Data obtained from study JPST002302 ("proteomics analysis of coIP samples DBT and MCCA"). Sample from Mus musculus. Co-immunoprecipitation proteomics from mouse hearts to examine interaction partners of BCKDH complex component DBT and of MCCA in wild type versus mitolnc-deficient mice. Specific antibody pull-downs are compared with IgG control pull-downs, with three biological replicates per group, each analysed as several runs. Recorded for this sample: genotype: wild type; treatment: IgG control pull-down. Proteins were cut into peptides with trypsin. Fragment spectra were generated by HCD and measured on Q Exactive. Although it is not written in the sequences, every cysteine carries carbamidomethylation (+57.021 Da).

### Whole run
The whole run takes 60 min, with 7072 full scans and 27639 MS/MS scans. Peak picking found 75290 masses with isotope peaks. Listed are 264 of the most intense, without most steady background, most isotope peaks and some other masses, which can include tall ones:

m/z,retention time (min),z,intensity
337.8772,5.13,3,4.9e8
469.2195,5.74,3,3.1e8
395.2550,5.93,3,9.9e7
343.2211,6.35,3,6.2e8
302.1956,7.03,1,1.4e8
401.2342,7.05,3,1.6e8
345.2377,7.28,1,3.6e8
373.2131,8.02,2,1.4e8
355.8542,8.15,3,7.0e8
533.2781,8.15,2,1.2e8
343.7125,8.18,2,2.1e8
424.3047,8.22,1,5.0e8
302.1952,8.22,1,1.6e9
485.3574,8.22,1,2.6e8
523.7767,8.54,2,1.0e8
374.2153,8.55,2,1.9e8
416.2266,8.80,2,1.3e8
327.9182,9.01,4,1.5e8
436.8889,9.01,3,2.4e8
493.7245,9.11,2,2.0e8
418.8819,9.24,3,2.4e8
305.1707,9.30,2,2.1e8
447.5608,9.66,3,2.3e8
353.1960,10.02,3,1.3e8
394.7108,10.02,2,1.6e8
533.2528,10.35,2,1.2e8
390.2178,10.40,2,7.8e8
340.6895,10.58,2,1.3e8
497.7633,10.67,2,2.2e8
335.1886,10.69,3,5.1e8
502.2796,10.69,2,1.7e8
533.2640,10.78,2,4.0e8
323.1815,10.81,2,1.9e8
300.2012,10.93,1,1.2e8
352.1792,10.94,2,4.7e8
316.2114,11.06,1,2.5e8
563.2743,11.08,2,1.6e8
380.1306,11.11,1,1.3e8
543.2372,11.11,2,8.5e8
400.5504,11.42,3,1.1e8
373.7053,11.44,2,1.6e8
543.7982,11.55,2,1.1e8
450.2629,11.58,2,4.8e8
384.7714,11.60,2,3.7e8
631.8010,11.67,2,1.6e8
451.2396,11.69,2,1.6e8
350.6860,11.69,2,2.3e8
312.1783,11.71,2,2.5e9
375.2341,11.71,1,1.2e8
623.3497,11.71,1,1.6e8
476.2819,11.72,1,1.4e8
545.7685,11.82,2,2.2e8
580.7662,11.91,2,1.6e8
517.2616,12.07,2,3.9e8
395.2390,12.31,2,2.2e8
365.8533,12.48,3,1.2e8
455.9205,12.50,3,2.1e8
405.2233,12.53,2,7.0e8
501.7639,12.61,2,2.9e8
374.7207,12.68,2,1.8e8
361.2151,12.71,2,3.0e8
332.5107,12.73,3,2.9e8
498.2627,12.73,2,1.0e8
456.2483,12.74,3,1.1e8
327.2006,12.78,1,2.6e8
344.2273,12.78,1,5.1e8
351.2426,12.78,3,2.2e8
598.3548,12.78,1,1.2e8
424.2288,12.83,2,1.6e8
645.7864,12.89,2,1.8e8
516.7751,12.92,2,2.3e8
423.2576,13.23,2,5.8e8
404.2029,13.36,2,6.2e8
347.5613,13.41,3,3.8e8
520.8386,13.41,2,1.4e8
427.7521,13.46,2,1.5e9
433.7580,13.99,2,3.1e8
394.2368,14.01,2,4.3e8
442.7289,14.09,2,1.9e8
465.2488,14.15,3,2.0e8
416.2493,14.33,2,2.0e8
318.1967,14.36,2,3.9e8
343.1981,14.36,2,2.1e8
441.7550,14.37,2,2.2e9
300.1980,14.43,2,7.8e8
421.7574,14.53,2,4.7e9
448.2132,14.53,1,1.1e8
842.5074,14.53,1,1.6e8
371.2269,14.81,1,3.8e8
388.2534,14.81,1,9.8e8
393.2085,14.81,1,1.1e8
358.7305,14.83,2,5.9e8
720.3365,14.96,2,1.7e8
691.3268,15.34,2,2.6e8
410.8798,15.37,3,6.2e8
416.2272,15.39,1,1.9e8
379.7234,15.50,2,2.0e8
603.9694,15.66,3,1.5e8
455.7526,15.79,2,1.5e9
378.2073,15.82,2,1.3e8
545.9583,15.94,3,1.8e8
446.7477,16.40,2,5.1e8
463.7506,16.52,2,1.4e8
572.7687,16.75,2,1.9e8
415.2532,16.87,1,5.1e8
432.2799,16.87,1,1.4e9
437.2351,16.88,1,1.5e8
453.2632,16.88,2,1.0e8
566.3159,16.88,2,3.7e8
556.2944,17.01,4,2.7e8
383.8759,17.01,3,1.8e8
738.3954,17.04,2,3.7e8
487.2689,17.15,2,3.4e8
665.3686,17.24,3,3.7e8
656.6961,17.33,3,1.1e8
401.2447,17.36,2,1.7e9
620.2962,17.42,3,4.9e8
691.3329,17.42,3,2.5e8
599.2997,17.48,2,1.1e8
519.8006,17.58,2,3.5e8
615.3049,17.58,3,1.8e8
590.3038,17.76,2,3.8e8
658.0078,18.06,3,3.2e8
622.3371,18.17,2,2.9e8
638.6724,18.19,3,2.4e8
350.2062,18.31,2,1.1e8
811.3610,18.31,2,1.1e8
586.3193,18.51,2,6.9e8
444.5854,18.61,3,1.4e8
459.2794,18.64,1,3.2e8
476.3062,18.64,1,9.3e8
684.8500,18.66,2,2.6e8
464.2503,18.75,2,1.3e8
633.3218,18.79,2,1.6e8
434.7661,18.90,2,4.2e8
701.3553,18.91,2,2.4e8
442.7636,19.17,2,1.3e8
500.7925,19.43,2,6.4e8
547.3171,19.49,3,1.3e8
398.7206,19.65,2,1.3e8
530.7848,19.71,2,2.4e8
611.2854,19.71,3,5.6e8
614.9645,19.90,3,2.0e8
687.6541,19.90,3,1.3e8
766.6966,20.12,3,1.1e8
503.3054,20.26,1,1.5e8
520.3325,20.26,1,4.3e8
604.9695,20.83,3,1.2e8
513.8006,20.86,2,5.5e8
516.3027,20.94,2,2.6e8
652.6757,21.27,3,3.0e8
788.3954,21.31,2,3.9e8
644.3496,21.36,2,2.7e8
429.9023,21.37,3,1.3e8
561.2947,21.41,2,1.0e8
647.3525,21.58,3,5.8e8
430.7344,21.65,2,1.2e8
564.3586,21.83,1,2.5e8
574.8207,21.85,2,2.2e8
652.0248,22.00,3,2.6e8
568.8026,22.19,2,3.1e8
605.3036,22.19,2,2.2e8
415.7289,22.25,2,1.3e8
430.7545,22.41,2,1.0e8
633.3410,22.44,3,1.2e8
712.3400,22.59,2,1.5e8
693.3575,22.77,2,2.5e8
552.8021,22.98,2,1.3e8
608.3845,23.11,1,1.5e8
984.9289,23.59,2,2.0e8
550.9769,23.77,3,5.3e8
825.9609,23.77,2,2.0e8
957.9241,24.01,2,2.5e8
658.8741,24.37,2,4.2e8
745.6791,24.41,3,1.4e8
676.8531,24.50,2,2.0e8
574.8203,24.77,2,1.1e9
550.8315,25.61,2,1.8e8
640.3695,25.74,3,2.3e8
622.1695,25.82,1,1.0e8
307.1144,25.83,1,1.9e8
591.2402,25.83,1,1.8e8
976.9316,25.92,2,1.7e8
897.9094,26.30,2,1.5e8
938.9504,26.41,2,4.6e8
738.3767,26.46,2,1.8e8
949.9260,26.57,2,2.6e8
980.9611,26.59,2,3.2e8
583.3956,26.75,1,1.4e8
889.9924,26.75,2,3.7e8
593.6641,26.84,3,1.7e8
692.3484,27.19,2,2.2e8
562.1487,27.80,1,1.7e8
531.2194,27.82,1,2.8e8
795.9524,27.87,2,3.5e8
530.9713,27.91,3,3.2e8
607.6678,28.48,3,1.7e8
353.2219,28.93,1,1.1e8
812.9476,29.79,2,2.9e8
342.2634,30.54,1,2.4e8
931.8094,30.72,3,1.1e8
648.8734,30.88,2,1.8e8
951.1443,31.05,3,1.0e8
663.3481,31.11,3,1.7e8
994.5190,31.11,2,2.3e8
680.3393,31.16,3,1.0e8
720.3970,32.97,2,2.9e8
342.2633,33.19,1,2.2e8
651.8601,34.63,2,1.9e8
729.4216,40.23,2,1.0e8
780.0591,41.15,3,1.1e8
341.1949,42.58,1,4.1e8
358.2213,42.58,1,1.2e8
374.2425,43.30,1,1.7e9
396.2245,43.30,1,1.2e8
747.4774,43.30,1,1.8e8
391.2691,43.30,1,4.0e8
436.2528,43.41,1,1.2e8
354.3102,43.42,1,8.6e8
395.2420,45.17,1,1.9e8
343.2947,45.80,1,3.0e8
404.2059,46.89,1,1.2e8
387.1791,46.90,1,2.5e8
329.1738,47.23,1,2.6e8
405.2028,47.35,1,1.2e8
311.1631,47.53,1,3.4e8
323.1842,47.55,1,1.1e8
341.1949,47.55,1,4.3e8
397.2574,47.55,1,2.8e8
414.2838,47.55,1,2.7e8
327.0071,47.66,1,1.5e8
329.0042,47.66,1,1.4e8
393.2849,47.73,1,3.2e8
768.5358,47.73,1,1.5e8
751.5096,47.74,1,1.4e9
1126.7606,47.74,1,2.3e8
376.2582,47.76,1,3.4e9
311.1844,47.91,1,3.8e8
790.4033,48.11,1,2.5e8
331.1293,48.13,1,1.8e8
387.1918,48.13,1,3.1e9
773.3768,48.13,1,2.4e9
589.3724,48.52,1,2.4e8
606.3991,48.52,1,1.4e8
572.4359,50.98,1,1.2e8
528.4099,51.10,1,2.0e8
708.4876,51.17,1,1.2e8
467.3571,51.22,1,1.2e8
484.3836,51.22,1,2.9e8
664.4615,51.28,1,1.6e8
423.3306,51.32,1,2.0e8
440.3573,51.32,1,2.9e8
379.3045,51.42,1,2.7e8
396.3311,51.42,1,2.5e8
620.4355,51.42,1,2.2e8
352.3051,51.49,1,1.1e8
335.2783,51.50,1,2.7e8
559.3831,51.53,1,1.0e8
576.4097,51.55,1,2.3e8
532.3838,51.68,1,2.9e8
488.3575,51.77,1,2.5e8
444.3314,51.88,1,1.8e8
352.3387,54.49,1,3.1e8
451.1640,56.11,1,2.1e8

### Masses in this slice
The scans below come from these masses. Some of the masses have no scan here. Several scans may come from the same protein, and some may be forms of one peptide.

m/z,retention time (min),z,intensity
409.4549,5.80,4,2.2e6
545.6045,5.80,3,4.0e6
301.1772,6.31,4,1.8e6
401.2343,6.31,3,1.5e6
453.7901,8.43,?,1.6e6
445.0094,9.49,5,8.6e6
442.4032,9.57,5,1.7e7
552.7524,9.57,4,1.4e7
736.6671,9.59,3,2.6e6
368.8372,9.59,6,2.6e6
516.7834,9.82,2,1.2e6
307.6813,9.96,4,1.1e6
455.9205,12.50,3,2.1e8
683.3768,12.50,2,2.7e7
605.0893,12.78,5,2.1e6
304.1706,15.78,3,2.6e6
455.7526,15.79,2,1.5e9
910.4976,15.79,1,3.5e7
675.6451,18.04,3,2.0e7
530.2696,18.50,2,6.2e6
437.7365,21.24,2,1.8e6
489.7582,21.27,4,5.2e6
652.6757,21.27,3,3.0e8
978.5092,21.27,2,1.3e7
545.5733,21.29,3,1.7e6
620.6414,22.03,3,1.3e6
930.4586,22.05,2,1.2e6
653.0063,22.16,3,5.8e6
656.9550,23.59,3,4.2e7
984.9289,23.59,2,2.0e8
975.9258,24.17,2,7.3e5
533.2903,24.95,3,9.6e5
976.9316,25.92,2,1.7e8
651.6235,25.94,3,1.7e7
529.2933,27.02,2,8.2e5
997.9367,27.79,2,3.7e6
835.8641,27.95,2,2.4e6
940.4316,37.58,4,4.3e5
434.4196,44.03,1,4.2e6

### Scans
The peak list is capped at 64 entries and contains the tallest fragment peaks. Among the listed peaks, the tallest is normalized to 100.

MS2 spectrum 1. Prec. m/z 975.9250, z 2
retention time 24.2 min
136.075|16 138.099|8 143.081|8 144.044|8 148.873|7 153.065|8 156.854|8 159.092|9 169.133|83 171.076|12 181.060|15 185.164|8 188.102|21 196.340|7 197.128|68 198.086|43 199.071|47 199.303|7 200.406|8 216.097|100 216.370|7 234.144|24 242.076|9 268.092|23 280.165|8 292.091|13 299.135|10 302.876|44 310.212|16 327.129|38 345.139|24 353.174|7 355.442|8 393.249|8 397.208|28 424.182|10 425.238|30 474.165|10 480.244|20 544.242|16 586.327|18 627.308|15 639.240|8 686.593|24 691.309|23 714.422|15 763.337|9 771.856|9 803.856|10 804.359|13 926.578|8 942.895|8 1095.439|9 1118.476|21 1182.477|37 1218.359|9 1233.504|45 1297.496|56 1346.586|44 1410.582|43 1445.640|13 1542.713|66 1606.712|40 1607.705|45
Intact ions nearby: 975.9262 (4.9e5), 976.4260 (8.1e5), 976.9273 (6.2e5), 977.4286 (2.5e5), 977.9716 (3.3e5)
Ions assigned: 234.144 = y2, 397.208 = y3, 544.242 = y4, 691.309 = y5, 1095.439 = y9, 1182.477 = y10, 1297.496 = y11, 1410.582 = y12, 1606.712 = y14, 803.856 = y14^2, 216.097 = b2, 345.139 = b3, 480.244 = y4-64, 627.308 = y5-64, 1118.476 = y10-64, 1233.504 = y11-64, 1346.586 = y12-64, 1542.713 = y14-64, 771.856 = y14-64^2, 198.086 = b2-18, 199.071 = b2-17, 327.129 = b3-18, 424.182 = b4-18, 188.102 = a2, 169.133 = int. PV-28, 197.128 = int. PV, 242.076 = int. SD[-18.0106]G, 310.212 = int. PVL, 425.238 = int. PVLD, 136.075 = imm Y, 804.359 = y14^2 iso1, 1607.705 = y14 iso1
Shortlist:
- NTEPVLDSD[-18.0106]GSYFM[+15.9949]YSK: 60%
- NTEPVLDSDGS[-18.0106]YFM[+15.9949]YSK: 20%
- NTEPVLDS[-18.0106]DGSYFM[+15.9949]YSK: 5%
Source protein: Immunoglobulin heavy constant gamma 2A (Ighg2a, P01865) (or a close relative)

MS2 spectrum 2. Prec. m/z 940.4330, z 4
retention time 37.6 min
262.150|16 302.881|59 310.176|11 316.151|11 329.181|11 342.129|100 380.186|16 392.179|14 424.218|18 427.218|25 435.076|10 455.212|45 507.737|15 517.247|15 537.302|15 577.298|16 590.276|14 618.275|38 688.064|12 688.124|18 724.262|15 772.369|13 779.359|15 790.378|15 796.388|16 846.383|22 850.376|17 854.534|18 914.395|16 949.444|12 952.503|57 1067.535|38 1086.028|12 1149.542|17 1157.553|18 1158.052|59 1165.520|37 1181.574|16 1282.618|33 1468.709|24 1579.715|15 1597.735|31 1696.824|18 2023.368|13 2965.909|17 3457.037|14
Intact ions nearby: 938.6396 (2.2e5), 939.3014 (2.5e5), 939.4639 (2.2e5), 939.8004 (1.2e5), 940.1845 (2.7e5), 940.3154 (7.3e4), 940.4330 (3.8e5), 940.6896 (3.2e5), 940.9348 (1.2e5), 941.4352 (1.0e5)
Ions assigned: 310.176 = y2, 424.218 = y3, 537.302 = y4, 952.503 = y8, 1067.535 = y9, 1181.574 = y10, 1282.618 = y11, 1468.709 = y12, 1597.735 = y13, 1696.824 = y14, 1157.553 = y19^2, 329.181 = b3, 850.376 = b7, 949.444 = b8, 1165.520 = b10, 790.378 = y13-18^2, 316.151 = int. VTD, 342.129 = int. PED, 392.179 = int. DIY, 455.212 = int. PEDI, 618.275 = int. PEDIY, 1158.052 = y19^2 iso1
Shortlist:
- QVTLTCM[+15.9949]VTDFMPEDIYVEWTNN[+0.9840]GKTELNYK isolated at M+2: 90%
Source protein: Immunoglobulin heavy constant gamma 2A (Ighg2a, P01865) (or a close relative)

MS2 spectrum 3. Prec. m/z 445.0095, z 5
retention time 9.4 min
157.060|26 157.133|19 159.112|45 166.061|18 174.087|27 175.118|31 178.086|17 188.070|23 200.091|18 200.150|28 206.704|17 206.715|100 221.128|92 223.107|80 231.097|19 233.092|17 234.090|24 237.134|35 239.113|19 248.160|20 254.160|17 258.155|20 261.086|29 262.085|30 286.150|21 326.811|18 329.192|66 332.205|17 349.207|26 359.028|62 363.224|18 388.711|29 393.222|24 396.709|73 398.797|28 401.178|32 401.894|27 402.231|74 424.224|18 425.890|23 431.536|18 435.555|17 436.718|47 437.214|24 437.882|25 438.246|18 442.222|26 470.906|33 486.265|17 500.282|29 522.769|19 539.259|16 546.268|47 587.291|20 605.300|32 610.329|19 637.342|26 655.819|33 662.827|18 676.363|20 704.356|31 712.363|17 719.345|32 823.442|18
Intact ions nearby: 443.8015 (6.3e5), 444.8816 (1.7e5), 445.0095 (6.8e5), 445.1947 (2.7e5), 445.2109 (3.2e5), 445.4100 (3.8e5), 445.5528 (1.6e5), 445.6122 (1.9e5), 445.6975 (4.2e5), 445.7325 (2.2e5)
Ions assigned: 248.160 = y2, 349.207 = y3, 486.265 = y4, 522.769 = y9^2, 662.827 = y11^2, 442.222 = y11^3, 712.363 = y12^2, 174.087 = a2
Shortlist:
- NSYSCSVVHE[+14.0157]GLHNHHTTK: 25%
Source protein: Immunoglobulin heavy constant gamma 2A (Ighg2a, P01865) (or a close relative), if the peptide is right

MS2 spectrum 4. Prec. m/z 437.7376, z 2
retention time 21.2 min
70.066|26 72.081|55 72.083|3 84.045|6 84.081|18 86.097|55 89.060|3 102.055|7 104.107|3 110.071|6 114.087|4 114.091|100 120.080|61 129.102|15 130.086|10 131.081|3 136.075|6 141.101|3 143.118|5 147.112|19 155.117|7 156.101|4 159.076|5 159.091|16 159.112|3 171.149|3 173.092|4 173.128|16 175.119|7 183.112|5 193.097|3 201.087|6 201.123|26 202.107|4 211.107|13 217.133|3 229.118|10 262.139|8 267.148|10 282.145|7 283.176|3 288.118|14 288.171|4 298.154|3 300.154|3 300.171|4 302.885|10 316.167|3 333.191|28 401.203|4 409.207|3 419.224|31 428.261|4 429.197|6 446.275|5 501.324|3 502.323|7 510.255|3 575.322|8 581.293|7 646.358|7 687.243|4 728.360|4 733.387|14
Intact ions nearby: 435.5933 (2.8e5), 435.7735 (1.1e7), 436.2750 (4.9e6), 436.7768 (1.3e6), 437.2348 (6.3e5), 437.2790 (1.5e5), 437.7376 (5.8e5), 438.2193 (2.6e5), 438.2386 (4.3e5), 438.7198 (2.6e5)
Ions assigned: 147.112 = y1, 333.191 = y2, 446.275 = y3, 575.322 = y4, 646.358 = y5, 733.387 = y6, 229.118 = b2, 300.154 = b3, 429.197 = b4, 728.360 = b6, 129.102 = y1-18, 130.086 = y1-17, 316.167 = y2-17, 211.107 = b2-18, 282.145 = b3-18, 114.091 = a1, 201.123 = a2, 401.203 = a4, 131.081 = int. SA-28, 159.076 = int. SA, 173.092 = int. AE-28, 201.087 = int. AE, 288.118 = int. SAE, 300.171 = int. IW, 72.081 = imm V, 84.045 = imm E-18, 84.081 = imm K-17, 86.097 = imm L/I, 102.055 = imm E, 159.091 = imm W
Shortlist:
- [+42.0106]-VSAEIWK: 45%
- [+42.0106]-VSAELWK: 45%
Source protein: Igh protein (Igh, Q2KHS9)

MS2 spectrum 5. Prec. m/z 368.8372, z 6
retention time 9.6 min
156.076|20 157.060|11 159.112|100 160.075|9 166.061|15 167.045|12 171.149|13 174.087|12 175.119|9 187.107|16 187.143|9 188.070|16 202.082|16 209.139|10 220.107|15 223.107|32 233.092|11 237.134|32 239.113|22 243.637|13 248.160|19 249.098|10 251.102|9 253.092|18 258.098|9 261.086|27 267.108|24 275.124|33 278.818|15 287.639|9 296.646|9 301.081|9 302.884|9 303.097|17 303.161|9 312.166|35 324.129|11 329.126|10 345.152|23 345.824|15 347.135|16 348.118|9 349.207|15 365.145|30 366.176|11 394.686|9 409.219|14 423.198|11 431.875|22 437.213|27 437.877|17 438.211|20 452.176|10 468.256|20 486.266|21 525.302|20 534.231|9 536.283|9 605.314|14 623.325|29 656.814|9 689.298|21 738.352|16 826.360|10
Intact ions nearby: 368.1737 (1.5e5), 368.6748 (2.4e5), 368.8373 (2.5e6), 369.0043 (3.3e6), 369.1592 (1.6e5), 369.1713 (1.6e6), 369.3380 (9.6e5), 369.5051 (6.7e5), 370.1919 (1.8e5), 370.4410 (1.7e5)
Ions assigned: 248.160 = y2, 349.207 = y3, 486.266 = y4, 243.637 = y4^2, 623.325 = y5, 312.166 = y5^2, 738.352 = y6, 438.211 = y7^2, 437.877 = y11^3, 202.082 = b2, 365.145 = b3, 452.176 = b4, 468.256 = y4-18, 605.314 = y5-18, 303.161 = y5-18^2, 347.135 = b3-18, 348.118 = b3-17, 174.087 = a2, 324.129 = int. HEG, 366.176 = int. VHE, 423.198 = int. VHEG, 437.213 = int. HEGL
Shortlist:
- NSYSCSVVHEGLHN[+0.9840]HHTTK: 99%
Source protein: Immunoglobulin heavy constant gamma 2A (Ighg2a, P01865) (or a close relative)

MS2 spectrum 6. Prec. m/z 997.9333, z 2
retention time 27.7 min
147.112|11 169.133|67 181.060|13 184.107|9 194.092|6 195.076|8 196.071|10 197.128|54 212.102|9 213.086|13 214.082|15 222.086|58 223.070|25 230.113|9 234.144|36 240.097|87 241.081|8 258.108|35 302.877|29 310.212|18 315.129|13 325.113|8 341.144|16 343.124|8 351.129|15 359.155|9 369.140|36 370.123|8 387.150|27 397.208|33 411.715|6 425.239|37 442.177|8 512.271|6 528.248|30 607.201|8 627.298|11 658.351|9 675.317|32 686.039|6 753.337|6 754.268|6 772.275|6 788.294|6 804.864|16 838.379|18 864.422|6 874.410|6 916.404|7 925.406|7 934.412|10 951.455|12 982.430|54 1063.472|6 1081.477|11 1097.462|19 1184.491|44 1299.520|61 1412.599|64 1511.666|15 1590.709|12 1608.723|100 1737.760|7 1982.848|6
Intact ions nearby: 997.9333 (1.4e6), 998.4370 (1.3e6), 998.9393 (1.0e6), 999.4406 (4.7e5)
Ions assigned: 147.112 = y1, 234.144 = y2, 397.208 = y3, 528.248 = y4, 675.317 = y5, 838.379 = y6, 925.406 = y7, 982.430 = y8, 1097.462 = y9, 1184.491 = y10, 1299.520 = y11, 1412.599 = y12, 1511.666 = y13, 1608.723 = y14, 804.864 = y14^2, 1737.760 = y15, 258.108 = b2, 387.150 = b3, 1590.709 = y14-18, 240.097 = b2-18, 241.081 = b2-17, 369.140 = b3-18, 370.123 = b3-17, 230.113 = a2, 359.155 = a3, 169.133 = int. PV-28, 197.128 = int. PV, 310.212 = int. PVL, 425.239 = int. PVLD, 442.177 = int. YFM, 512.271 = int. PVLDS, 627.298 = int. PVLDSD
Shortlist:
- [+42.0106]-NTEPVLDSDGSYFMYSK: 85%
Source protein: Immunoglobulin heavy constant gamma 2A (Ighg2a, P01865) (or a close relative)

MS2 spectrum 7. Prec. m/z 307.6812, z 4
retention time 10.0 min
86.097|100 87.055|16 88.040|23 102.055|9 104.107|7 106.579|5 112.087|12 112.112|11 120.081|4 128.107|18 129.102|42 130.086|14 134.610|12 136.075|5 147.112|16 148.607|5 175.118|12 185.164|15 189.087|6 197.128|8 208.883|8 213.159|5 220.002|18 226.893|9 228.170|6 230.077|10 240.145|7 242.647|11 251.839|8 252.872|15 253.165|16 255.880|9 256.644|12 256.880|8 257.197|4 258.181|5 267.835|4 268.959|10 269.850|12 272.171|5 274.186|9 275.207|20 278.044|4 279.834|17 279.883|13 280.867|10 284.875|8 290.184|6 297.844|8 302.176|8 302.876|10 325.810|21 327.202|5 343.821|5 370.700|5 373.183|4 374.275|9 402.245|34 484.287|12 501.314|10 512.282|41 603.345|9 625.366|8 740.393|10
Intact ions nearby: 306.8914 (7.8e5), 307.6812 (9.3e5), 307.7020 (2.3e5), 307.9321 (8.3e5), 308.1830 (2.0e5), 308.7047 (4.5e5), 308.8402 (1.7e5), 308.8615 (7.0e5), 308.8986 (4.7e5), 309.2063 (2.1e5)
Ions assigned: 147.112 = y1, 275.207 = y2, 374.275 = y3, 603.345 = y5, 302.176 = y5^2, 148.607 = b2^2, 512.282 = b4, 256.644 = b4^2, 625.366 = b5, 740.393 = b6, 370.700 = b6^2, 129.102 = y1-18, 130.086 = y1-17, 257.197 = y2-18, 258.181 = y2-17, 112.112 = a1, 484.287 = a4, 373.183 = int. RSE, 86.097 = imm L/I, 87.055 = imm N, 88.040 = imm D, 102.055 = imm E, 112.087 = imm R-17
Shortlist:
- [+26.0157]-LRSEIDNVKK: 70%
Source protein: Keratin, type II cytoskeletal 1 (KRT1, P04264, Homo sapiens) (or a close relative), a common contaminant, if the peptide is right

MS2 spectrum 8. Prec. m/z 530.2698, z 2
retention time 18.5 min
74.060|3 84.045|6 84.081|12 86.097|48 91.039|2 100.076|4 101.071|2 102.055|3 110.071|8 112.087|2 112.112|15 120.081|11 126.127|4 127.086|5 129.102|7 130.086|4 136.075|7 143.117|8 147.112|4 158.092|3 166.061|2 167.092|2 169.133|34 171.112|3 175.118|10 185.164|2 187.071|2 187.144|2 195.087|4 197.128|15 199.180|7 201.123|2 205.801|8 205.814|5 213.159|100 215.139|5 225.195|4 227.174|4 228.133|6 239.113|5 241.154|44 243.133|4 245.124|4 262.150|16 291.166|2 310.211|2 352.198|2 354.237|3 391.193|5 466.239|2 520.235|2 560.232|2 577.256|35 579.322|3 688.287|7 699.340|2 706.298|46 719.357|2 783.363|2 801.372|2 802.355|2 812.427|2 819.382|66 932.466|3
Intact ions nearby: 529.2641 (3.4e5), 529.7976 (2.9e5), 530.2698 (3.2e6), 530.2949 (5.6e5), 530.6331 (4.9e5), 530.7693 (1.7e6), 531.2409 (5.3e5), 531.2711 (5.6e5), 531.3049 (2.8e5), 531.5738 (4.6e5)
Ions assigned: 175.118 = y1, 262.150 = y2, 391.193 = y3, 520.235 = y4, 577.256 = y5, 706.298 = y6, 819.382 = y7, 932.466 = y8, 241.154 = b2, 354.237 = b3, 158.092 = y1-17, 245.124 = y2-17, 560.232 = y5-17, 688.287 = y6-18, 801.372 = y7-18, 802.355 = y7-17, 100.076 = a1, 213.159 = a2, 187.071 = int. EG, 199.180 = int. LL-28, 215.139 = int. LE-28, 227.174 = int. LL, 243.133 = int. LE, 74.060 = imm T, 84.045 = imm E-18, 86.097 = imm L/I, 102.055 = imm E, 112.087 = imm R-17
Shortlist:
- [+26.0157]-TLLEGEESR: 75%
Source protein: Keratin, type II cytoskeletal 1 (KRT1, P04264, Homo sapiens) (or a close relative), a common contaminant, if the peptide is right

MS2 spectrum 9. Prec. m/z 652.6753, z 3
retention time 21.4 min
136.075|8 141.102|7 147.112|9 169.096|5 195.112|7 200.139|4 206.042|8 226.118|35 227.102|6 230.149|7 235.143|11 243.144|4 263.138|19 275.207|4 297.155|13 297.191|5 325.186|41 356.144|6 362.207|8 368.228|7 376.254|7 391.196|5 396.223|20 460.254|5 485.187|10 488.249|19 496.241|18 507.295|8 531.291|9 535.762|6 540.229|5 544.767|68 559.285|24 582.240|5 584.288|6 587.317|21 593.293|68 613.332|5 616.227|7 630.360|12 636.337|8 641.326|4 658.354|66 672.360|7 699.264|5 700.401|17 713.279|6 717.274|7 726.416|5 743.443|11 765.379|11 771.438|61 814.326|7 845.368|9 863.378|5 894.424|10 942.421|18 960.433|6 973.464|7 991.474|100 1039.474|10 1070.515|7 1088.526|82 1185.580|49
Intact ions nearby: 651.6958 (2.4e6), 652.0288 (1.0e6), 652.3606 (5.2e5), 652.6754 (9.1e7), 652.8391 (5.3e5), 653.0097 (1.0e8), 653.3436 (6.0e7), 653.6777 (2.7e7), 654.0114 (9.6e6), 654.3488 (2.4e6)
Ions assigned: 147.112 = y1, 275.207 = y2, 376.254 = y3, 507.295 = y4, 636.337 = y5, 765.379 = y6, 894.424 = y7, 991.474 = y8, 496.241 = y8^2, 1088.526 = y9, 544.767 = y9^2, 1185.580 = y10, 593.293 = y10^2, 169.096 = b2, 297.155 = b3, 396.223 = b4, 559.285 = b5, 658.354 = b6, 771.438 = b7, 973.464 = y8-18, 1070.515 = y9-18, 535.762 = y9-18^2, 584.288 = y10-18^2, 641.326 = b6-17, 141.102 = a2, 368.228 = a4, 531.291 = a5, 630.360 = a6, 743.443 = a7, 195.112 = int. PP, 226.118 = int. PQ, 227.102 = int. PE, 230.149 = int. TK, 235.143 = int. VY-28, 263.138 = int. VY, 325.186 = int. PQV, 356.144 = int. PEE, 362.207 = int. VYV, 391.196 = int. QVY, 485.187 = int. PEEE, 488.249 = int. PQVY, 582.240 = int. PPEEE, 587.317 = int. PQVYV, 616.227 = int. PEEEM, 700.401 = int. PQVYVL, 713.279 = int. PPEEEM, 717.274 = int. PEEEMT, 136.075 = imm Y
Shortlist:
- APQVYVLPPPEEEMTKK: 99%
Source protein: Immunoglobulin heavy constant gamma 2A (Ighg2a, P01865) (or a close relative)

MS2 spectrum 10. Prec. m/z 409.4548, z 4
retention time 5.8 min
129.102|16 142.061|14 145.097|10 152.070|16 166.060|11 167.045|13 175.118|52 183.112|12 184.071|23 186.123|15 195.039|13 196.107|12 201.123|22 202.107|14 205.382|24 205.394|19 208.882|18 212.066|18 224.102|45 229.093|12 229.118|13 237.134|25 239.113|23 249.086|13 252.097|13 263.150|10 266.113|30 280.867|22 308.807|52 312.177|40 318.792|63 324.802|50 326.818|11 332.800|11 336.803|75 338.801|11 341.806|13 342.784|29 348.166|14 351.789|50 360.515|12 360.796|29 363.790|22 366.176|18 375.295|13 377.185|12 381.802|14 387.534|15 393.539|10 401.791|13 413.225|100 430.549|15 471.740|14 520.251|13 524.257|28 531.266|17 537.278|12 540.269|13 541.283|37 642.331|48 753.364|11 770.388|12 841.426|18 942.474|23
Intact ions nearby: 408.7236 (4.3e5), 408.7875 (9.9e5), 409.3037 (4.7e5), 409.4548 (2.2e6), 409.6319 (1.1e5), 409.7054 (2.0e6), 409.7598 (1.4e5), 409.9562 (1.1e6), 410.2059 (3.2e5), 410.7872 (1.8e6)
Ions assigned: 175.118 = y1, 312.177 = y2, 413.225 = y3, 541.283 = y4, 642.331 = y5, 770.388 = y6, 841.426 = y7, 942.474 = y8, 471.740 = y8^2, 540.269 = y9^2, 360.515 = y9^3, 393.539 = y10^3, 229.093 = b2, 524.257 = y4-17, 753.364 = y6-17, 377.185 = y6-17^2, 531.266 = y9-18^2, 212.066 = b2-17, 348.166 = int. EVH-18, 366.176 = int. EVH
Shortlist:
- NNVEVHTAQTQTHR: 99%
Source protein: Immunoglobulin heavy constant gamma 2A (Ighg2a, P01865) (or a close relative)

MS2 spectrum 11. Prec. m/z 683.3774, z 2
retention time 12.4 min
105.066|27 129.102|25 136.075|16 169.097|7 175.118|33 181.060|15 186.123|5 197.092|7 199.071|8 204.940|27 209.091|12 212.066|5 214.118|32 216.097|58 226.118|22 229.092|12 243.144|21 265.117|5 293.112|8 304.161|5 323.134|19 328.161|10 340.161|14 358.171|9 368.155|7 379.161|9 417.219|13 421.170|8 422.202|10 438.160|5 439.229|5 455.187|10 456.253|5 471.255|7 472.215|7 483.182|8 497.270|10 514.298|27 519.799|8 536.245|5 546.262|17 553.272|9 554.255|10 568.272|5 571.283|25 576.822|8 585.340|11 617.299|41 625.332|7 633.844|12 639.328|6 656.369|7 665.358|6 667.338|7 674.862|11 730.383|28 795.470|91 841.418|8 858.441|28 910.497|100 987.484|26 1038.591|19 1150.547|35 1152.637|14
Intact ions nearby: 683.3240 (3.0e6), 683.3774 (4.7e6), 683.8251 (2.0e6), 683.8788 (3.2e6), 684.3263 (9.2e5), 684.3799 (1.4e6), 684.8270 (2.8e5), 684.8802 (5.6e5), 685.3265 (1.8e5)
Ions assigned: 175.118 = y1, 304.161 = y2, 514.298 = y4, 795.470 = y7, 910.497 = y8, 1038.591 = y9, 519.799 = y9^2, 1152.637 = y10, 576.822 = y10^2, 633.844 = y11^2, 214.118 = b2, 328.161 = b3, 456.253 = b4, 571.283 = b5, 497.270 = y4-17, 665.358 = y6-17, 625.332 = y11-17^2, 197.092 = b2-17, 439.229 = b4-17, 553.272 = b5-18, 554.255 = b5-17, 667.338 = b6-17, 186.123 = a2, 674.862 = prec-17^2, 169.097 = int. PA, 229.092 = int. NN, 243.144 = int. NK, 358.171 = int. NKD, 471.255 = int. NKDL, 472.215 = int. NNKD
Shortlist:
- VNNKDLPAPIER: 99%
Source protein: Immunoglobulin heavy constant gamma 2A (Ighg2a, P01865) (or a close relative)

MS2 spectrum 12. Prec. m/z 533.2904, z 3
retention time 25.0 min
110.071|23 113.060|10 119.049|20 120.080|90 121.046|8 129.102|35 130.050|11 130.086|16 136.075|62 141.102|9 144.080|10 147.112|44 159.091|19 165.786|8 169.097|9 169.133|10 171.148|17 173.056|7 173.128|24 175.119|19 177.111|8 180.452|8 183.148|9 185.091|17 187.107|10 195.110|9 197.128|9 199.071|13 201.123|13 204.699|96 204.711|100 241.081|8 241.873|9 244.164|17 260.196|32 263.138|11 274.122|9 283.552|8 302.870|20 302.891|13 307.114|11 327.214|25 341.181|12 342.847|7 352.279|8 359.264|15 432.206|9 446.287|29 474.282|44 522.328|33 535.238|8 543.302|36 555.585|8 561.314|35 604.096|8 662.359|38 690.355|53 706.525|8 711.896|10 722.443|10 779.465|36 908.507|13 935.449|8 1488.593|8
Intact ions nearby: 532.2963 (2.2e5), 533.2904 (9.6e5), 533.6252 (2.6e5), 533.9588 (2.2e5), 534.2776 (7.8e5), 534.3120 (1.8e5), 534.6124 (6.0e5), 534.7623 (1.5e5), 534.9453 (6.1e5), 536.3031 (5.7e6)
Ions assigned: 147.112 = y1, 260.196 = y2, 359.264 = y3, 522.328 = y4, 722.443 = y6, 779.465 = y7, 908.507 = y8, 327.214 = b3, 474.282 = b4, 561.314 = b5, 690.355 = b6, 129.102 = y1-18, 130.086 = y1-17, 543.302 = b5-18, 446.287 = a4, 662.359 = a6, 173.128 = int. SL-28, 201.123 = int. SL, 263.138 = int. YV, 120.080 = imm F, 136.075 = imm Y
Shortlist:
- RLGFSEEGSLYVLK: 99%
Source protein: Calsequestrin-2 (Casq2, O09161)

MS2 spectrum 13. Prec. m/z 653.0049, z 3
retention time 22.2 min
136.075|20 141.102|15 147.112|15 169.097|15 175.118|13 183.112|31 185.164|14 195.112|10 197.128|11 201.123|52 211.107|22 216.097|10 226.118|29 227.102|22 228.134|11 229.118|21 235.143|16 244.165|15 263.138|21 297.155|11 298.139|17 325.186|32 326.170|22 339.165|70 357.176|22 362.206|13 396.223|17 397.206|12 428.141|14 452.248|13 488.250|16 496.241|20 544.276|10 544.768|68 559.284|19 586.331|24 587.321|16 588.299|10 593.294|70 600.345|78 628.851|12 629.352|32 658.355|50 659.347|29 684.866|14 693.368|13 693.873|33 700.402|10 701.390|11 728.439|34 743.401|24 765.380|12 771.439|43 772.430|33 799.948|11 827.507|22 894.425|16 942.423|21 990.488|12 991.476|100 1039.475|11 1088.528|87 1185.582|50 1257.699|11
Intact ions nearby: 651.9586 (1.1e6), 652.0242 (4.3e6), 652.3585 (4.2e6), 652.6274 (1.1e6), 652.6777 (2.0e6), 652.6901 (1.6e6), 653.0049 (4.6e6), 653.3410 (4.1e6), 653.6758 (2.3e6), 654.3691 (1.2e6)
Ions assigned: 147.112 = y1, 765.380 = y6, 894.425 = y7, 991.476 = y8, 496.241 = y8^2, 1088.528 = y9, 544.768 = y9^2, 1185.582 = y10, 593.294 = y10^2, 169.097 = b2, 297.155 = b3, 396.223 = b4, 559.284 = b5, 658.355 = b6, 771.439 = b7, 141.102 = a2, 325.186 = int. PQV, 362.206 = int. VYV, 488.250 = int. PQVY, 587.321 = int. PQVYV, 700.402 = int. PQVYVL, 136.075 = imm Y
Shortlist:
- APQVYVLPPPEEEMTKK isolated at M+1: 85%
Source protein: Immunoglobulin heavy constant gamma 2A (Ighg2a, P01865) (or a close relative)

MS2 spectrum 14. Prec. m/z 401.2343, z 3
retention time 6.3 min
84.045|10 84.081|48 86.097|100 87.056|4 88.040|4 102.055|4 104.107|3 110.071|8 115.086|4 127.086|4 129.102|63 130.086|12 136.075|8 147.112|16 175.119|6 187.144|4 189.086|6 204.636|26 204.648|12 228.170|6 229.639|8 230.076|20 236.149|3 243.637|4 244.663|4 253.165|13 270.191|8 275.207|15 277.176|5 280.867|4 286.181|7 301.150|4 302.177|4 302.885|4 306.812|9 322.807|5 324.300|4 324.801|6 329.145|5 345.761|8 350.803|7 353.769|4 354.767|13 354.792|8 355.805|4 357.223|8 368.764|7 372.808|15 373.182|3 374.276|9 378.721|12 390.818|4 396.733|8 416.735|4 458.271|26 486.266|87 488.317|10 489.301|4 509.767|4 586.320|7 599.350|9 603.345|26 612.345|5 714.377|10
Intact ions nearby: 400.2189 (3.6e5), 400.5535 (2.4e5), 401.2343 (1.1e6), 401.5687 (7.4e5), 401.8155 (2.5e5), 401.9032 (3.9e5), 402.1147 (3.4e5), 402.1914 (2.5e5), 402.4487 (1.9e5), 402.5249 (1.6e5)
Ions assigned: 147.112 = y1, 275.207 = y2, 374.276 = y3, 488.317 = y4, 244.663 = y4^2, 603.345 = y5, 302.177 = y5^2, 270.191 = b2, 357.223 = b3, 486.266 = b4, 243.637 = b4^2, 599.350 = b5, 714.377 = b6, 129.102 = y1-18, 130.086 = y1-17, 236.149 = y4-17^2, 586.320 = y5-17, 253.165 = b2-17, 127.086 = b2-17^2, 458.271 = a4, 228.170 = int. VK, 230.076 = int. DN, 329.145 = int. DNV, 373.182 = int. RSE, 84.045 = imm E-18, 84.081 = imm K-17, 86.097 = imm L/I, 87.056 = imm N, 88.040 = imm D, 102.055 = imm E
Shortlist:
- LRSEIDNVKK: 99%
Source protein: Keratin, type II cytoskeletal 1 (KRT1, P04264, Homo sapiens) (or a close relative), a common contaminant

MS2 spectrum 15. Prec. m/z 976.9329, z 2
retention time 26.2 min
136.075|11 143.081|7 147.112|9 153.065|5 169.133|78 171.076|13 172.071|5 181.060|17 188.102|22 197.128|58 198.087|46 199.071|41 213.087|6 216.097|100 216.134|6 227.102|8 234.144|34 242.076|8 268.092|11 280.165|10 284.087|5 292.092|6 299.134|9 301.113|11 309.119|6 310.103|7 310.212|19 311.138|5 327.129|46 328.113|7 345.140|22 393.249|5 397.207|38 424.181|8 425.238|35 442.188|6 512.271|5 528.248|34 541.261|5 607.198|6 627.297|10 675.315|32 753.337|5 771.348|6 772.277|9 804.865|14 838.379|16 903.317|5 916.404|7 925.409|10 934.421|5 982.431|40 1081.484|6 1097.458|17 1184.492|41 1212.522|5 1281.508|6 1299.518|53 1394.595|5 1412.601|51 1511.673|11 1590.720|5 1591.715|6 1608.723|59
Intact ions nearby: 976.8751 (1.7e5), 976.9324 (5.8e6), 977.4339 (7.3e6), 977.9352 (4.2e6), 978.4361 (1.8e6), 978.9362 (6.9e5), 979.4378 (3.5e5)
Relative to scan 6, the neutral mass is about 42.00 Da lighter. Shared peaks include that scan's y8, y9, y10, y11, y12, y13, y14 and y14^2. Shifted by that mass: scan 6's b3 to 345.140.
Ions assigned: 147.112 = y1, 234.144 = y2, 397.207 = y3, 528.248 = y4, 675.315 = y5, 838.379 = y6, 925.409 = y7, 982.431 = y8, 1097.458 = y9, 1184.492 = y10, 1299.518 = y11, 1412.601 = y12, 1511.673 = y13, 1608.723 = y14, 804.865 = y14^2, 216.097 = b2, 345.140 = b3, 442.188 = b4, 541.261 = b5, 216.134 = y2-18, 1281.508 = y11-18, 1394.595 = y12-18, 1590.720 = y14-18, 198.087 = b2-18, 199.071 = b2-17, 327.129 = b3-18, 328.113 = b3-17, 424.181 = b4-18, 188.102 = a2, 169.133 = int. PV-28, 197.128 = int. PV, 227.102 = int. EP, 310.212 = int. PVL, 311.138 = int. YF, 425.238 = int. PVLD, 512.271 = int. PVLDS, 627.297 = int. PVLDSD, 136.075 = imm Y, 1591.715 = y14-18 iso1
Shortlist:
- NTEPVLDSDGSYFMYSK: 99%
Source protein: Immunoglobulin heavy constant gamma 2A (Ighg2a, P01865) (or a close relative)

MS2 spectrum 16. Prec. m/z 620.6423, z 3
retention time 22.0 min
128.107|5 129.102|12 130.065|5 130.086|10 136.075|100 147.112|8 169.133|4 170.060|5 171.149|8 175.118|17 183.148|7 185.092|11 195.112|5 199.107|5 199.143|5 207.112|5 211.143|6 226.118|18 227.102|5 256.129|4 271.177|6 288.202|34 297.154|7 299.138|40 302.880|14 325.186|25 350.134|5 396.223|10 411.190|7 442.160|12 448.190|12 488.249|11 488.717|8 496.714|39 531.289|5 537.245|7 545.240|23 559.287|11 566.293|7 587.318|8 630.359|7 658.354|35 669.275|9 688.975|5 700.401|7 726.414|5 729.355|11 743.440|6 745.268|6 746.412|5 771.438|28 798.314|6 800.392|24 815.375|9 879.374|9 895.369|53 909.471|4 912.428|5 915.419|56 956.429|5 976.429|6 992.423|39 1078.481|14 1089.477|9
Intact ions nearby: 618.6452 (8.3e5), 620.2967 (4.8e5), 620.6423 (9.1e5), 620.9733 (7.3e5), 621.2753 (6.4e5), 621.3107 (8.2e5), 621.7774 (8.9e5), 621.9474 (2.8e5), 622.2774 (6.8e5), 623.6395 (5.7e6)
Against scan 9, this peptide measures about 96.10 Da lighter. Recurring here: scan 9's b3, b4, b5, b6, b7 and y1. Moved by the same mass, divided by the ion's charge: that scan's y4 to 411.190 (y3 here), y6 to 669.275 (y5 here), y7 to 798.314 (y6 here), y8 to 895.369 (y7 here), y8^2 to 448.190 (y7^2 here).
Ions assigned: 147.112 = y1, 411.190 = y3, 669.275 = y5, 798.314 = y6, 895.369 = y7, 448.190 = y7^2, 992.423 = y8, 496.714 = y8^2, 1089.477 = y9, 545.240 = y9^2, 297.154 = b3, 396.223 = b4, 559.287 = b5, 658.354 = b6, 771.438 = b7, 129.102 = y1-18, 130.086 = y1-17, 531.289 = a5, 630.359 = a6, 743.440 = a7, 183.148 = int. LP-28, 195.112 = int. PP, 199.107 = int. PE-28, 211.143 = int. LP, 226.118 = int. PQ, 227.102 = int. PE, 325.186 = int. PQV, 488.249 = int. PQVY, 587.318 = int. PQVYV, 700.401 = int. PQVYVL, 745.268 = int. PPEEEM[+31.9898], 136.075 = imm Y
Shortlist:
- APQVYVLPPPEEEM[+31.9898]TK: 90%
Source protein: Immunoglobulin heavy constant gamma 2A (Ighg2a, P01865) (or a close relative)

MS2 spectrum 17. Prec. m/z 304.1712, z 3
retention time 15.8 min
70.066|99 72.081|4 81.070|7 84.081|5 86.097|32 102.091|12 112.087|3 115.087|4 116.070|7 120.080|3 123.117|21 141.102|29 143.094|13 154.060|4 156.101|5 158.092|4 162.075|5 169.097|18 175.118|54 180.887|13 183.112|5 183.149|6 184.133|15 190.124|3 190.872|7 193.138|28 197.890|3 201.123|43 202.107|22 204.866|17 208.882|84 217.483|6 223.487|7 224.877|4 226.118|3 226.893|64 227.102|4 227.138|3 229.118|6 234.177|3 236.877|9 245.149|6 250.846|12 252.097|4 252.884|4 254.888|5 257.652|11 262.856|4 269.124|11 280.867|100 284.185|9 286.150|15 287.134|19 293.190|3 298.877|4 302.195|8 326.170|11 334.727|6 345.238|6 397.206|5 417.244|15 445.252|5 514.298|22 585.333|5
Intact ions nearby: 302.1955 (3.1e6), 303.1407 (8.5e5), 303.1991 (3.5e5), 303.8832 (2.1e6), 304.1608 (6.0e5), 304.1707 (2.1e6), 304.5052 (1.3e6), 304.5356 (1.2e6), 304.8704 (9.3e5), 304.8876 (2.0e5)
Ions assigned: 175.118 = y1, 417.244 = y3, 514.298 = y4, 257.652 = y4^2, 585.333 = y5, 229.118 = b2, 326.170 = b3, 397.206 = b4, 158.092 = y1-17, 286.150 = y2-18, 287.134 = y2-17, 201.123 = a2, 70.066 = imm P, 86.097 = imm L/I, 112.087 = imm R-17
Shortlist:
- DLPAPIER: 99%
Source protein: Immunoglobulin heavy constant gamma 2A (Ighg2a, P01865) (or a close relative)

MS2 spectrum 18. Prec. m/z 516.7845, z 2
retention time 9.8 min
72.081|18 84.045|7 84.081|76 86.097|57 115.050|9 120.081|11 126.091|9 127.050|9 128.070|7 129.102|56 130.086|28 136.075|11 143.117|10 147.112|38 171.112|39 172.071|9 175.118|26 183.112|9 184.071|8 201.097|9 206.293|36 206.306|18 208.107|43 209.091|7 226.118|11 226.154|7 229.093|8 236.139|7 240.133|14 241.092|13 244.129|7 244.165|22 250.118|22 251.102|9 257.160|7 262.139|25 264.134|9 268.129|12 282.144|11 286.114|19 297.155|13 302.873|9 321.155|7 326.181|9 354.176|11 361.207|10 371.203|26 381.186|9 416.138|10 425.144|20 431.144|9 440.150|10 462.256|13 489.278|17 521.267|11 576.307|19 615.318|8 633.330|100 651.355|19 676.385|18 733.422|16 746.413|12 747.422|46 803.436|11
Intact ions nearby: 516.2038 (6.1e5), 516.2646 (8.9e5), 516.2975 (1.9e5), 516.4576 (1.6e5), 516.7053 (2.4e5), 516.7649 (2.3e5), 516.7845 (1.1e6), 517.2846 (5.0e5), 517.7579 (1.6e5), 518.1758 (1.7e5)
Ions assigned: 147.112 = y1, 262.139 = y2, 361.207 = y3, 462.256 = y4, 676.385 = y6, 747.422 = y7, 129.102 = y1-18, 130.086 = y1-17, 244.129 = y2-18, 268.129 = b2-18, 72.081 = imm V, 84.081 = imm K-17, 86.097 = imm L/I
Shortlist:
- [+42.0106]-DKATLTVDK: 80%
- DK[+42.0106]ATLTVDK: 5%
Source protein: Igh protein (Igh, Q2KHS9)

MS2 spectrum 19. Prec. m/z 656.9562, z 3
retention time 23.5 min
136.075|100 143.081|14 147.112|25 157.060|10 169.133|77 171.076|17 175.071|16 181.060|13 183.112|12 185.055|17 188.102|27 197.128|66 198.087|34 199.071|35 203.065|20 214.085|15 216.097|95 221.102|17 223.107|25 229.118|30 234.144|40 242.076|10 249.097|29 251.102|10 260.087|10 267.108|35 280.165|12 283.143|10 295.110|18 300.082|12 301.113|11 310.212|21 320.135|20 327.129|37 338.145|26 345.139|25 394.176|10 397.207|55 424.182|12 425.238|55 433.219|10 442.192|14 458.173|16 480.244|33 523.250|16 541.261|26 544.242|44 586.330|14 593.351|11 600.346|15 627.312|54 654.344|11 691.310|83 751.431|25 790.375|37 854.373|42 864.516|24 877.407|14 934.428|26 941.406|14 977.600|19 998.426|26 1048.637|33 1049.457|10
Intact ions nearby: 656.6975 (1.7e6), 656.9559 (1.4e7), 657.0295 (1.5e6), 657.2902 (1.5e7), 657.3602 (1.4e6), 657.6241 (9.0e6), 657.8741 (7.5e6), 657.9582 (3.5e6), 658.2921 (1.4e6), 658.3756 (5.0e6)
Compared with scan 15, this peptide measures about 16.00 Da heavier. Shared peaks include scan 15's b2, b3, b4, b5, y1, y2 and y3. Shifted by that mass: that scan's y4 to 544.242, y5 to 691.310, y6 to 854.373, y7 to 941.406, y8 to 998.426.
Ions assigned: 147.112 = y1, 234.144 = y2, 397.207 = y3, 544.242 = y4, 691.310 = y5, 854.373 = y6, 941.406 = y7, 998.426 = y8, 216.097 = b2, 345.139 = b3, 442.192 = b4, 541.261 = b5, 654.344 = b6, 480.244 = y4-64, 627.312 = y5-64, 790.375 = y6-64, 877.407 = y7-64, 934.428 = y8-64, 1049.457 = y9-64, 198.087 = b2-18, 199.071 = b2-17, 327.129 = b3-18, 424.182 = b4-18, 523.250 = b5-18, 188.102 = a2, 169.133 = int. PV-28, 175.071 = int. DS-28, 185.055 = int. DS-18, 197.128 = int. PV, 203.065 = int. DS, 223.107 = int. SY-28, 229.118 = int. LD, 242.076 = int. SDG-18, 251.102 = int. SY, 260.087 = int. SDG, 295.110 = int. FM[+15.9949], 310.212 = int. PVL, 425.238 = int. PVLD, 458.173 = int. YFM[+15.9949], 136.075 = imm Y
Shortlist:
- NTEPVLDSDGSYFM[+15.9949]YSK: 99%
Source protein: Immunoglobulin heavy constant gamma 2A (Ighg2a, P01865) (or a close relative)

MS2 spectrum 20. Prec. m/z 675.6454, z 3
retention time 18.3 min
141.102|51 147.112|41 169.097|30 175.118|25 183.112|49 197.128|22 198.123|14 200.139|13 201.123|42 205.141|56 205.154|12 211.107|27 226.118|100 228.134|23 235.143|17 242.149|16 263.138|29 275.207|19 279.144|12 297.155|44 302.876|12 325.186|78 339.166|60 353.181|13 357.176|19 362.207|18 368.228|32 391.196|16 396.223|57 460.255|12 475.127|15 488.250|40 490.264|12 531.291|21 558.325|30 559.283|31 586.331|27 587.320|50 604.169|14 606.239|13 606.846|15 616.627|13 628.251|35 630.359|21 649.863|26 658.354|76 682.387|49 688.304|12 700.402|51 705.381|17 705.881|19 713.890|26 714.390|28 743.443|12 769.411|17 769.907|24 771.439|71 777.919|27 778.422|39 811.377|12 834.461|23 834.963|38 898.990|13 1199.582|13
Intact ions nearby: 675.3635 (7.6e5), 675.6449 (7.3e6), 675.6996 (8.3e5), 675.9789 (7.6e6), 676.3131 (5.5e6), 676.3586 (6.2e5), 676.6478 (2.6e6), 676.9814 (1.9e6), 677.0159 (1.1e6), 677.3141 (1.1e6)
Relative to scan 9, this peptide measures about 68.91 Da heavier. The peaks in common include that scan's b2, b3, b4, b5, b6, b7, y1 and y2.
Ions assigned: 147.112 = y1, 275.207 = y2, 169.097 = b2, 297.155 = b3, 396.223 = b4, 559.283 = b5, 658.354 = b6, 771.439 = b7, 279.144 = b3-18, 141.102 = a2, 368.228 = a4, 531.291 = a5, 630.359 = a6, 743.443 = a7, 325.186 = int. PQV, 362.207 = int. VYV, 391.196 = int. QVY, 488.250 = int. PQVY, 490.264 = int. QVYV, 587.320 = int. PQVYV, 700.402 = int. PQVYVL
Shortlist:
- APQVYVLPPPEEEM[+15.9949]TKK plus an iron(III) ion in place of three protons (+52.911 Da), site not determined: 80%
Source protein: Immunoglobulin heavy constant gamma 2A (Ighg2a, P01865) (or a close relative), if the peptide is right

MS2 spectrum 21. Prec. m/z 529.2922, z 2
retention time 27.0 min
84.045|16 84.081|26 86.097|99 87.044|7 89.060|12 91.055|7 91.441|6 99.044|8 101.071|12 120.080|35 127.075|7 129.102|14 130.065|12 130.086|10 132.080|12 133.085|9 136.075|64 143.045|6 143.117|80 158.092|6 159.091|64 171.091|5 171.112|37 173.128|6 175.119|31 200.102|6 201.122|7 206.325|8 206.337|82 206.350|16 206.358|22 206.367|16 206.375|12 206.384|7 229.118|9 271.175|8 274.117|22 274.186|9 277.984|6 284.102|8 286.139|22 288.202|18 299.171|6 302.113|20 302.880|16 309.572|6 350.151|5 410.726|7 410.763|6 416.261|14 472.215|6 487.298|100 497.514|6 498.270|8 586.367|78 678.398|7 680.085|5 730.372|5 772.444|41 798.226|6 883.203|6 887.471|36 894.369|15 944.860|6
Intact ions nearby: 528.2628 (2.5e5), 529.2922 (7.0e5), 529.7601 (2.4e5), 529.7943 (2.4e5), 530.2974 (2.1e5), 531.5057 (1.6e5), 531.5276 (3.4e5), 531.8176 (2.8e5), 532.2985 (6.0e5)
Ions assigned: 175.119 = y1, 288.202 = y2, 416.261 = y3, 487.298 = y4, 586.367 = y5, 772.444 = y6, 887.471 = y7, 171.112 = b2, 286.139 = b3, 472.215 = b4, 158.092 = y1-17, 271.175 = y2-17, 143.117 = a2, 200.102 = int. AQ, 201.122 = int. LD-28, 229.118 = int. LD, 274.117 = int. DW-28, 299.171 = int. VAQ, 302.113 = int. DW, 84.045 = imm Q-17, 86.097 = imm L/I, 101.071 = imm Q, 159.091 = imm W
Shortlist:
- GLDWVAQIR: 75%

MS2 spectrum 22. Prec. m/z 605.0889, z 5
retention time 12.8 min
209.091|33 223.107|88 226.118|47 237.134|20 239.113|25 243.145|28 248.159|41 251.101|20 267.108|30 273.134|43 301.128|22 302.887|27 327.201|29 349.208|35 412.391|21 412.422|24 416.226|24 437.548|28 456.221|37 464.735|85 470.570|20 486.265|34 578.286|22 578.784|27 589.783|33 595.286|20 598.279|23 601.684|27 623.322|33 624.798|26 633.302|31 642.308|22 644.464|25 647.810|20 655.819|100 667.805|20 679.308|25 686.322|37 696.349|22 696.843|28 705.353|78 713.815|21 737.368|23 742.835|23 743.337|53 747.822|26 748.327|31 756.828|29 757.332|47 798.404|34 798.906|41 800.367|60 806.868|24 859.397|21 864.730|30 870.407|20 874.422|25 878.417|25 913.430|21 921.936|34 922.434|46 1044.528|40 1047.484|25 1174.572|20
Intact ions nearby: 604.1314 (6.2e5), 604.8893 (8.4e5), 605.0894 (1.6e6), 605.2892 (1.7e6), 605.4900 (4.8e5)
Ions assigned: 248.159 = y2, 349.208 = y3, 486.265 = y4, 623.322 = y5, 737.368 = y6, 874.422 = y7, 1044.528 = y9, 655.819 = y11^2, 437.548 = y11^3, 705.353 = y12^2, 470.570 = y12^3, 798.404 = y14^2, 878.417 = y15^2, 921.936 = y16^2, 864.730 = y22^3, 243.145 = b2, 464.735 = b7^2, 589.783 = b9^2, 633.302 = b10^2, 756.828 = b12^2, 578.286 = y10-18^2, 578.784 = y10-17^2, 696.349 = y12-18^2, 696.843 = y12-17^2, 913.430 = y16-17^2, 226.118 = b2-17, 456.221 = b7-17^2, 747.822 = b12-18^2, 223.107 = int. SY-28, 237.134 = int. VH, 239.113 = int. HT, 251.101 = int. SY, 267.108 = int. HE, 273.134 = int. NW-28, 301.128 = int. NW, 748.327 = b12-18^2 iso1, 757.332 = b12^2 iso1, 798.906 = y14^2 iso1, 922.434 = y16^2 iso1
Shortlist:
- KNWVERN[+0.9840]SYSCSVVHEGLHNHHTTK isolated at M+1: 80%
- KN[+0.9840]WVERNSYSCSVVHEGLHNHHTTK isolated at M+1: 10%
Source protein: Immunoglobulin heavy constant gamma 2A (Ighg2a, P01865) (or a close relative)

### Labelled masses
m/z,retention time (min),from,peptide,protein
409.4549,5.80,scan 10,NNVEVHTAQTQTHR,Ighg2a (or a close relative)
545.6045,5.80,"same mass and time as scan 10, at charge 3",NNVEVHTAQTQTHR,Ighg2a (or a close relative)
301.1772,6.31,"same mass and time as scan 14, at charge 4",LRSEIDNVKK,"KRT1 of Homo sapiens (or a close relative), a contaminant"
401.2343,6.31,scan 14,LRSEIDNVKK,"KRT1 of Homo sapiens (or a close relative), a contaminant"
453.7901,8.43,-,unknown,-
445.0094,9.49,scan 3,NSYSCSVVHE[+14.0157]GLHNHHTTK (only a guess),"Ighg2a (or a close relative), if the peptide is right"
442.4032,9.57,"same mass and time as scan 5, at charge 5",NSYSCSVVHEGLHN[+0.9840]HHTTK,Ighg2a (or a close relative)
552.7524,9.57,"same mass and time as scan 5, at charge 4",NSYSCSVVHEGLHN[+0.9840]HHTTK,Ighg2a (or a close relative)
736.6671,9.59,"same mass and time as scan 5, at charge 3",NSYSCSVVHEGLHN[+0.9840]HHTTK,Ighg2a (or a close relative)
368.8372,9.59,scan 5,NSYSCSVVHEGLHN[+0.9840]HHTTK,Ighg2a (or a close relative)
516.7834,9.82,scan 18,[+42.0106]-DKATLTVDK (site uncertain),Igh
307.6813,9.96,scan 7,[+26.0157]-LRSEIDNVKK (uncertain),"KRT1 of Homo sapiens (or a close relative), a contaminant, if the peptide is right"
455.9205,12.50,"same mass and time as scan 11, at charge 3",VNNKDLPAPIER,Ighg2a (or a close relative)
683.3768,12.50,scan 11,VNNKDLPAPIER,Ighg2a (or a close relative)
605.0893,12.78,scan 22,KNWVERN[+0.9840]SYSCSVVHEGLHNHHTTK isolated at M+1 (uncertain),Ighg2a (or a close relative)
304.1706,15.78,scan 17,DLPAPIER,Ighg2a (or a close relative)
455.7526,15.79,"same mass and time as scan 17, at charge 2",DLPAPIER,Ighg2a (or a close relative)
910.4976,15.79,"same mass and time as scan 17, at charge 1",DLPAPIER,Ighg2a (or a close relative)
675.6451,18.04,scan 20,APQVYVLPPPEEEM[+15.9949]TKK + an iron(III) ion in place of three protons (+52.911 Da) (site open) (uncertain),"Ighg2a (or a close relative), if the peptide is right"
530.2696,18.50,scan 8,[+26.0157]-TLLEGEESR (uncertain),"KRT1 of Homo sapiens (or a close relative), a contaminant, if the peptide is right"
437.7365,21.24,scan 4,[+42.0106]-VSAEIWK (I or L uncertain),Igh
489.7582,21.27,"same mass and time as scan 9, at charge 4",APQVYVLPPPEEEMTKK,Ighg2a (or a close relative)
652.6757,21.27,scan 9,APQVYVLPPPEEEMTKK,Ighg2a (or a close relative)
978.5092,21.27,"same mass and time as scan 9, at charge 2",APQVYVLPPPEEEMTKK,Ighg2a (or a close relative)
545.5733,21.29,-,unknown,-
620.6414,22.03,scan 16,APQVYVLPPPEEEM[+31.9898]TK,Ighg2a (or a close relative)
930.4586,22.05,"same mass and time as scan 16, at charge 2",APQVYVLPPPEEEM[+31.9898]TK,Ighg2a (or a close relative)
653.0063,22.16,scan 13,APQVYVLPPPEEEMTKK isolated at M+1,Ighg2a (or a close relative)
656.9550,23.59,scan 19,NTEPVLDSDGSYFM[+15.9949]YSK,Ighg2a (or a close relative)
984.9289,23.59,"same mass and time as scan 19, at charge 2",NTEPVLDSDGSYFM[+15.9949]YSK,Ighg2a (or a close relative)
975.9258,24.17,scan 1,NTEPVLDSD[-18.0106]GSYFM[+15.9949]YSK (site uncertain),Ighg2a (or a close relative)
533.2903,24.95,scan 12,RLGFSEEGSLYVLK,Casq2
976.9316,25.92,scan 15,NTEPVLDSDGSYFMYSK,Ighg2a (or a close relative)
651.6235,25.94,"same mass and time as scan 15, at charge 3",NTEPVLDSDGSYFMYSK,Ighg2a (or a close relative)
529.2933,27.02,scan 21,GLDWVAQIR (uncertain),-
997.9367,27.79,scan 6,[+42.0106]-NTEPVLDSDGSYFMYSK,Ighg2a (or a close relative)
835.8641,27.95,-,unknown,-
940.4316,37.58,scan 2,QVTLTCM[+15.9949]VTDFMPEDIYVEWTNN[+0.9840]GKTELNYK isolated at M+2,Ighg2a (or a close relative)
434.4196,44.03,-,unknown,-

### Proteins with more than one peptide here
- Scans 1, 2, 5, 6, 9, 10, 11, 13, 15, 16, 17, 19 and 22: 9 peptides of Immunoglobulin heavy constant gamma 2A (Ighg2a, P01865). These scans cover residues 162-175, 205-216, 227-291 and 297-321 of its 398 residues. Each could also come from a close relative. Scans 3 and 20 may belong here too.
- Scans 4 and 18: 2 peptides of Igh protein (Igh, Q2KHS9). These scans cover residues 85-93 and 433-439 of its 486 residues.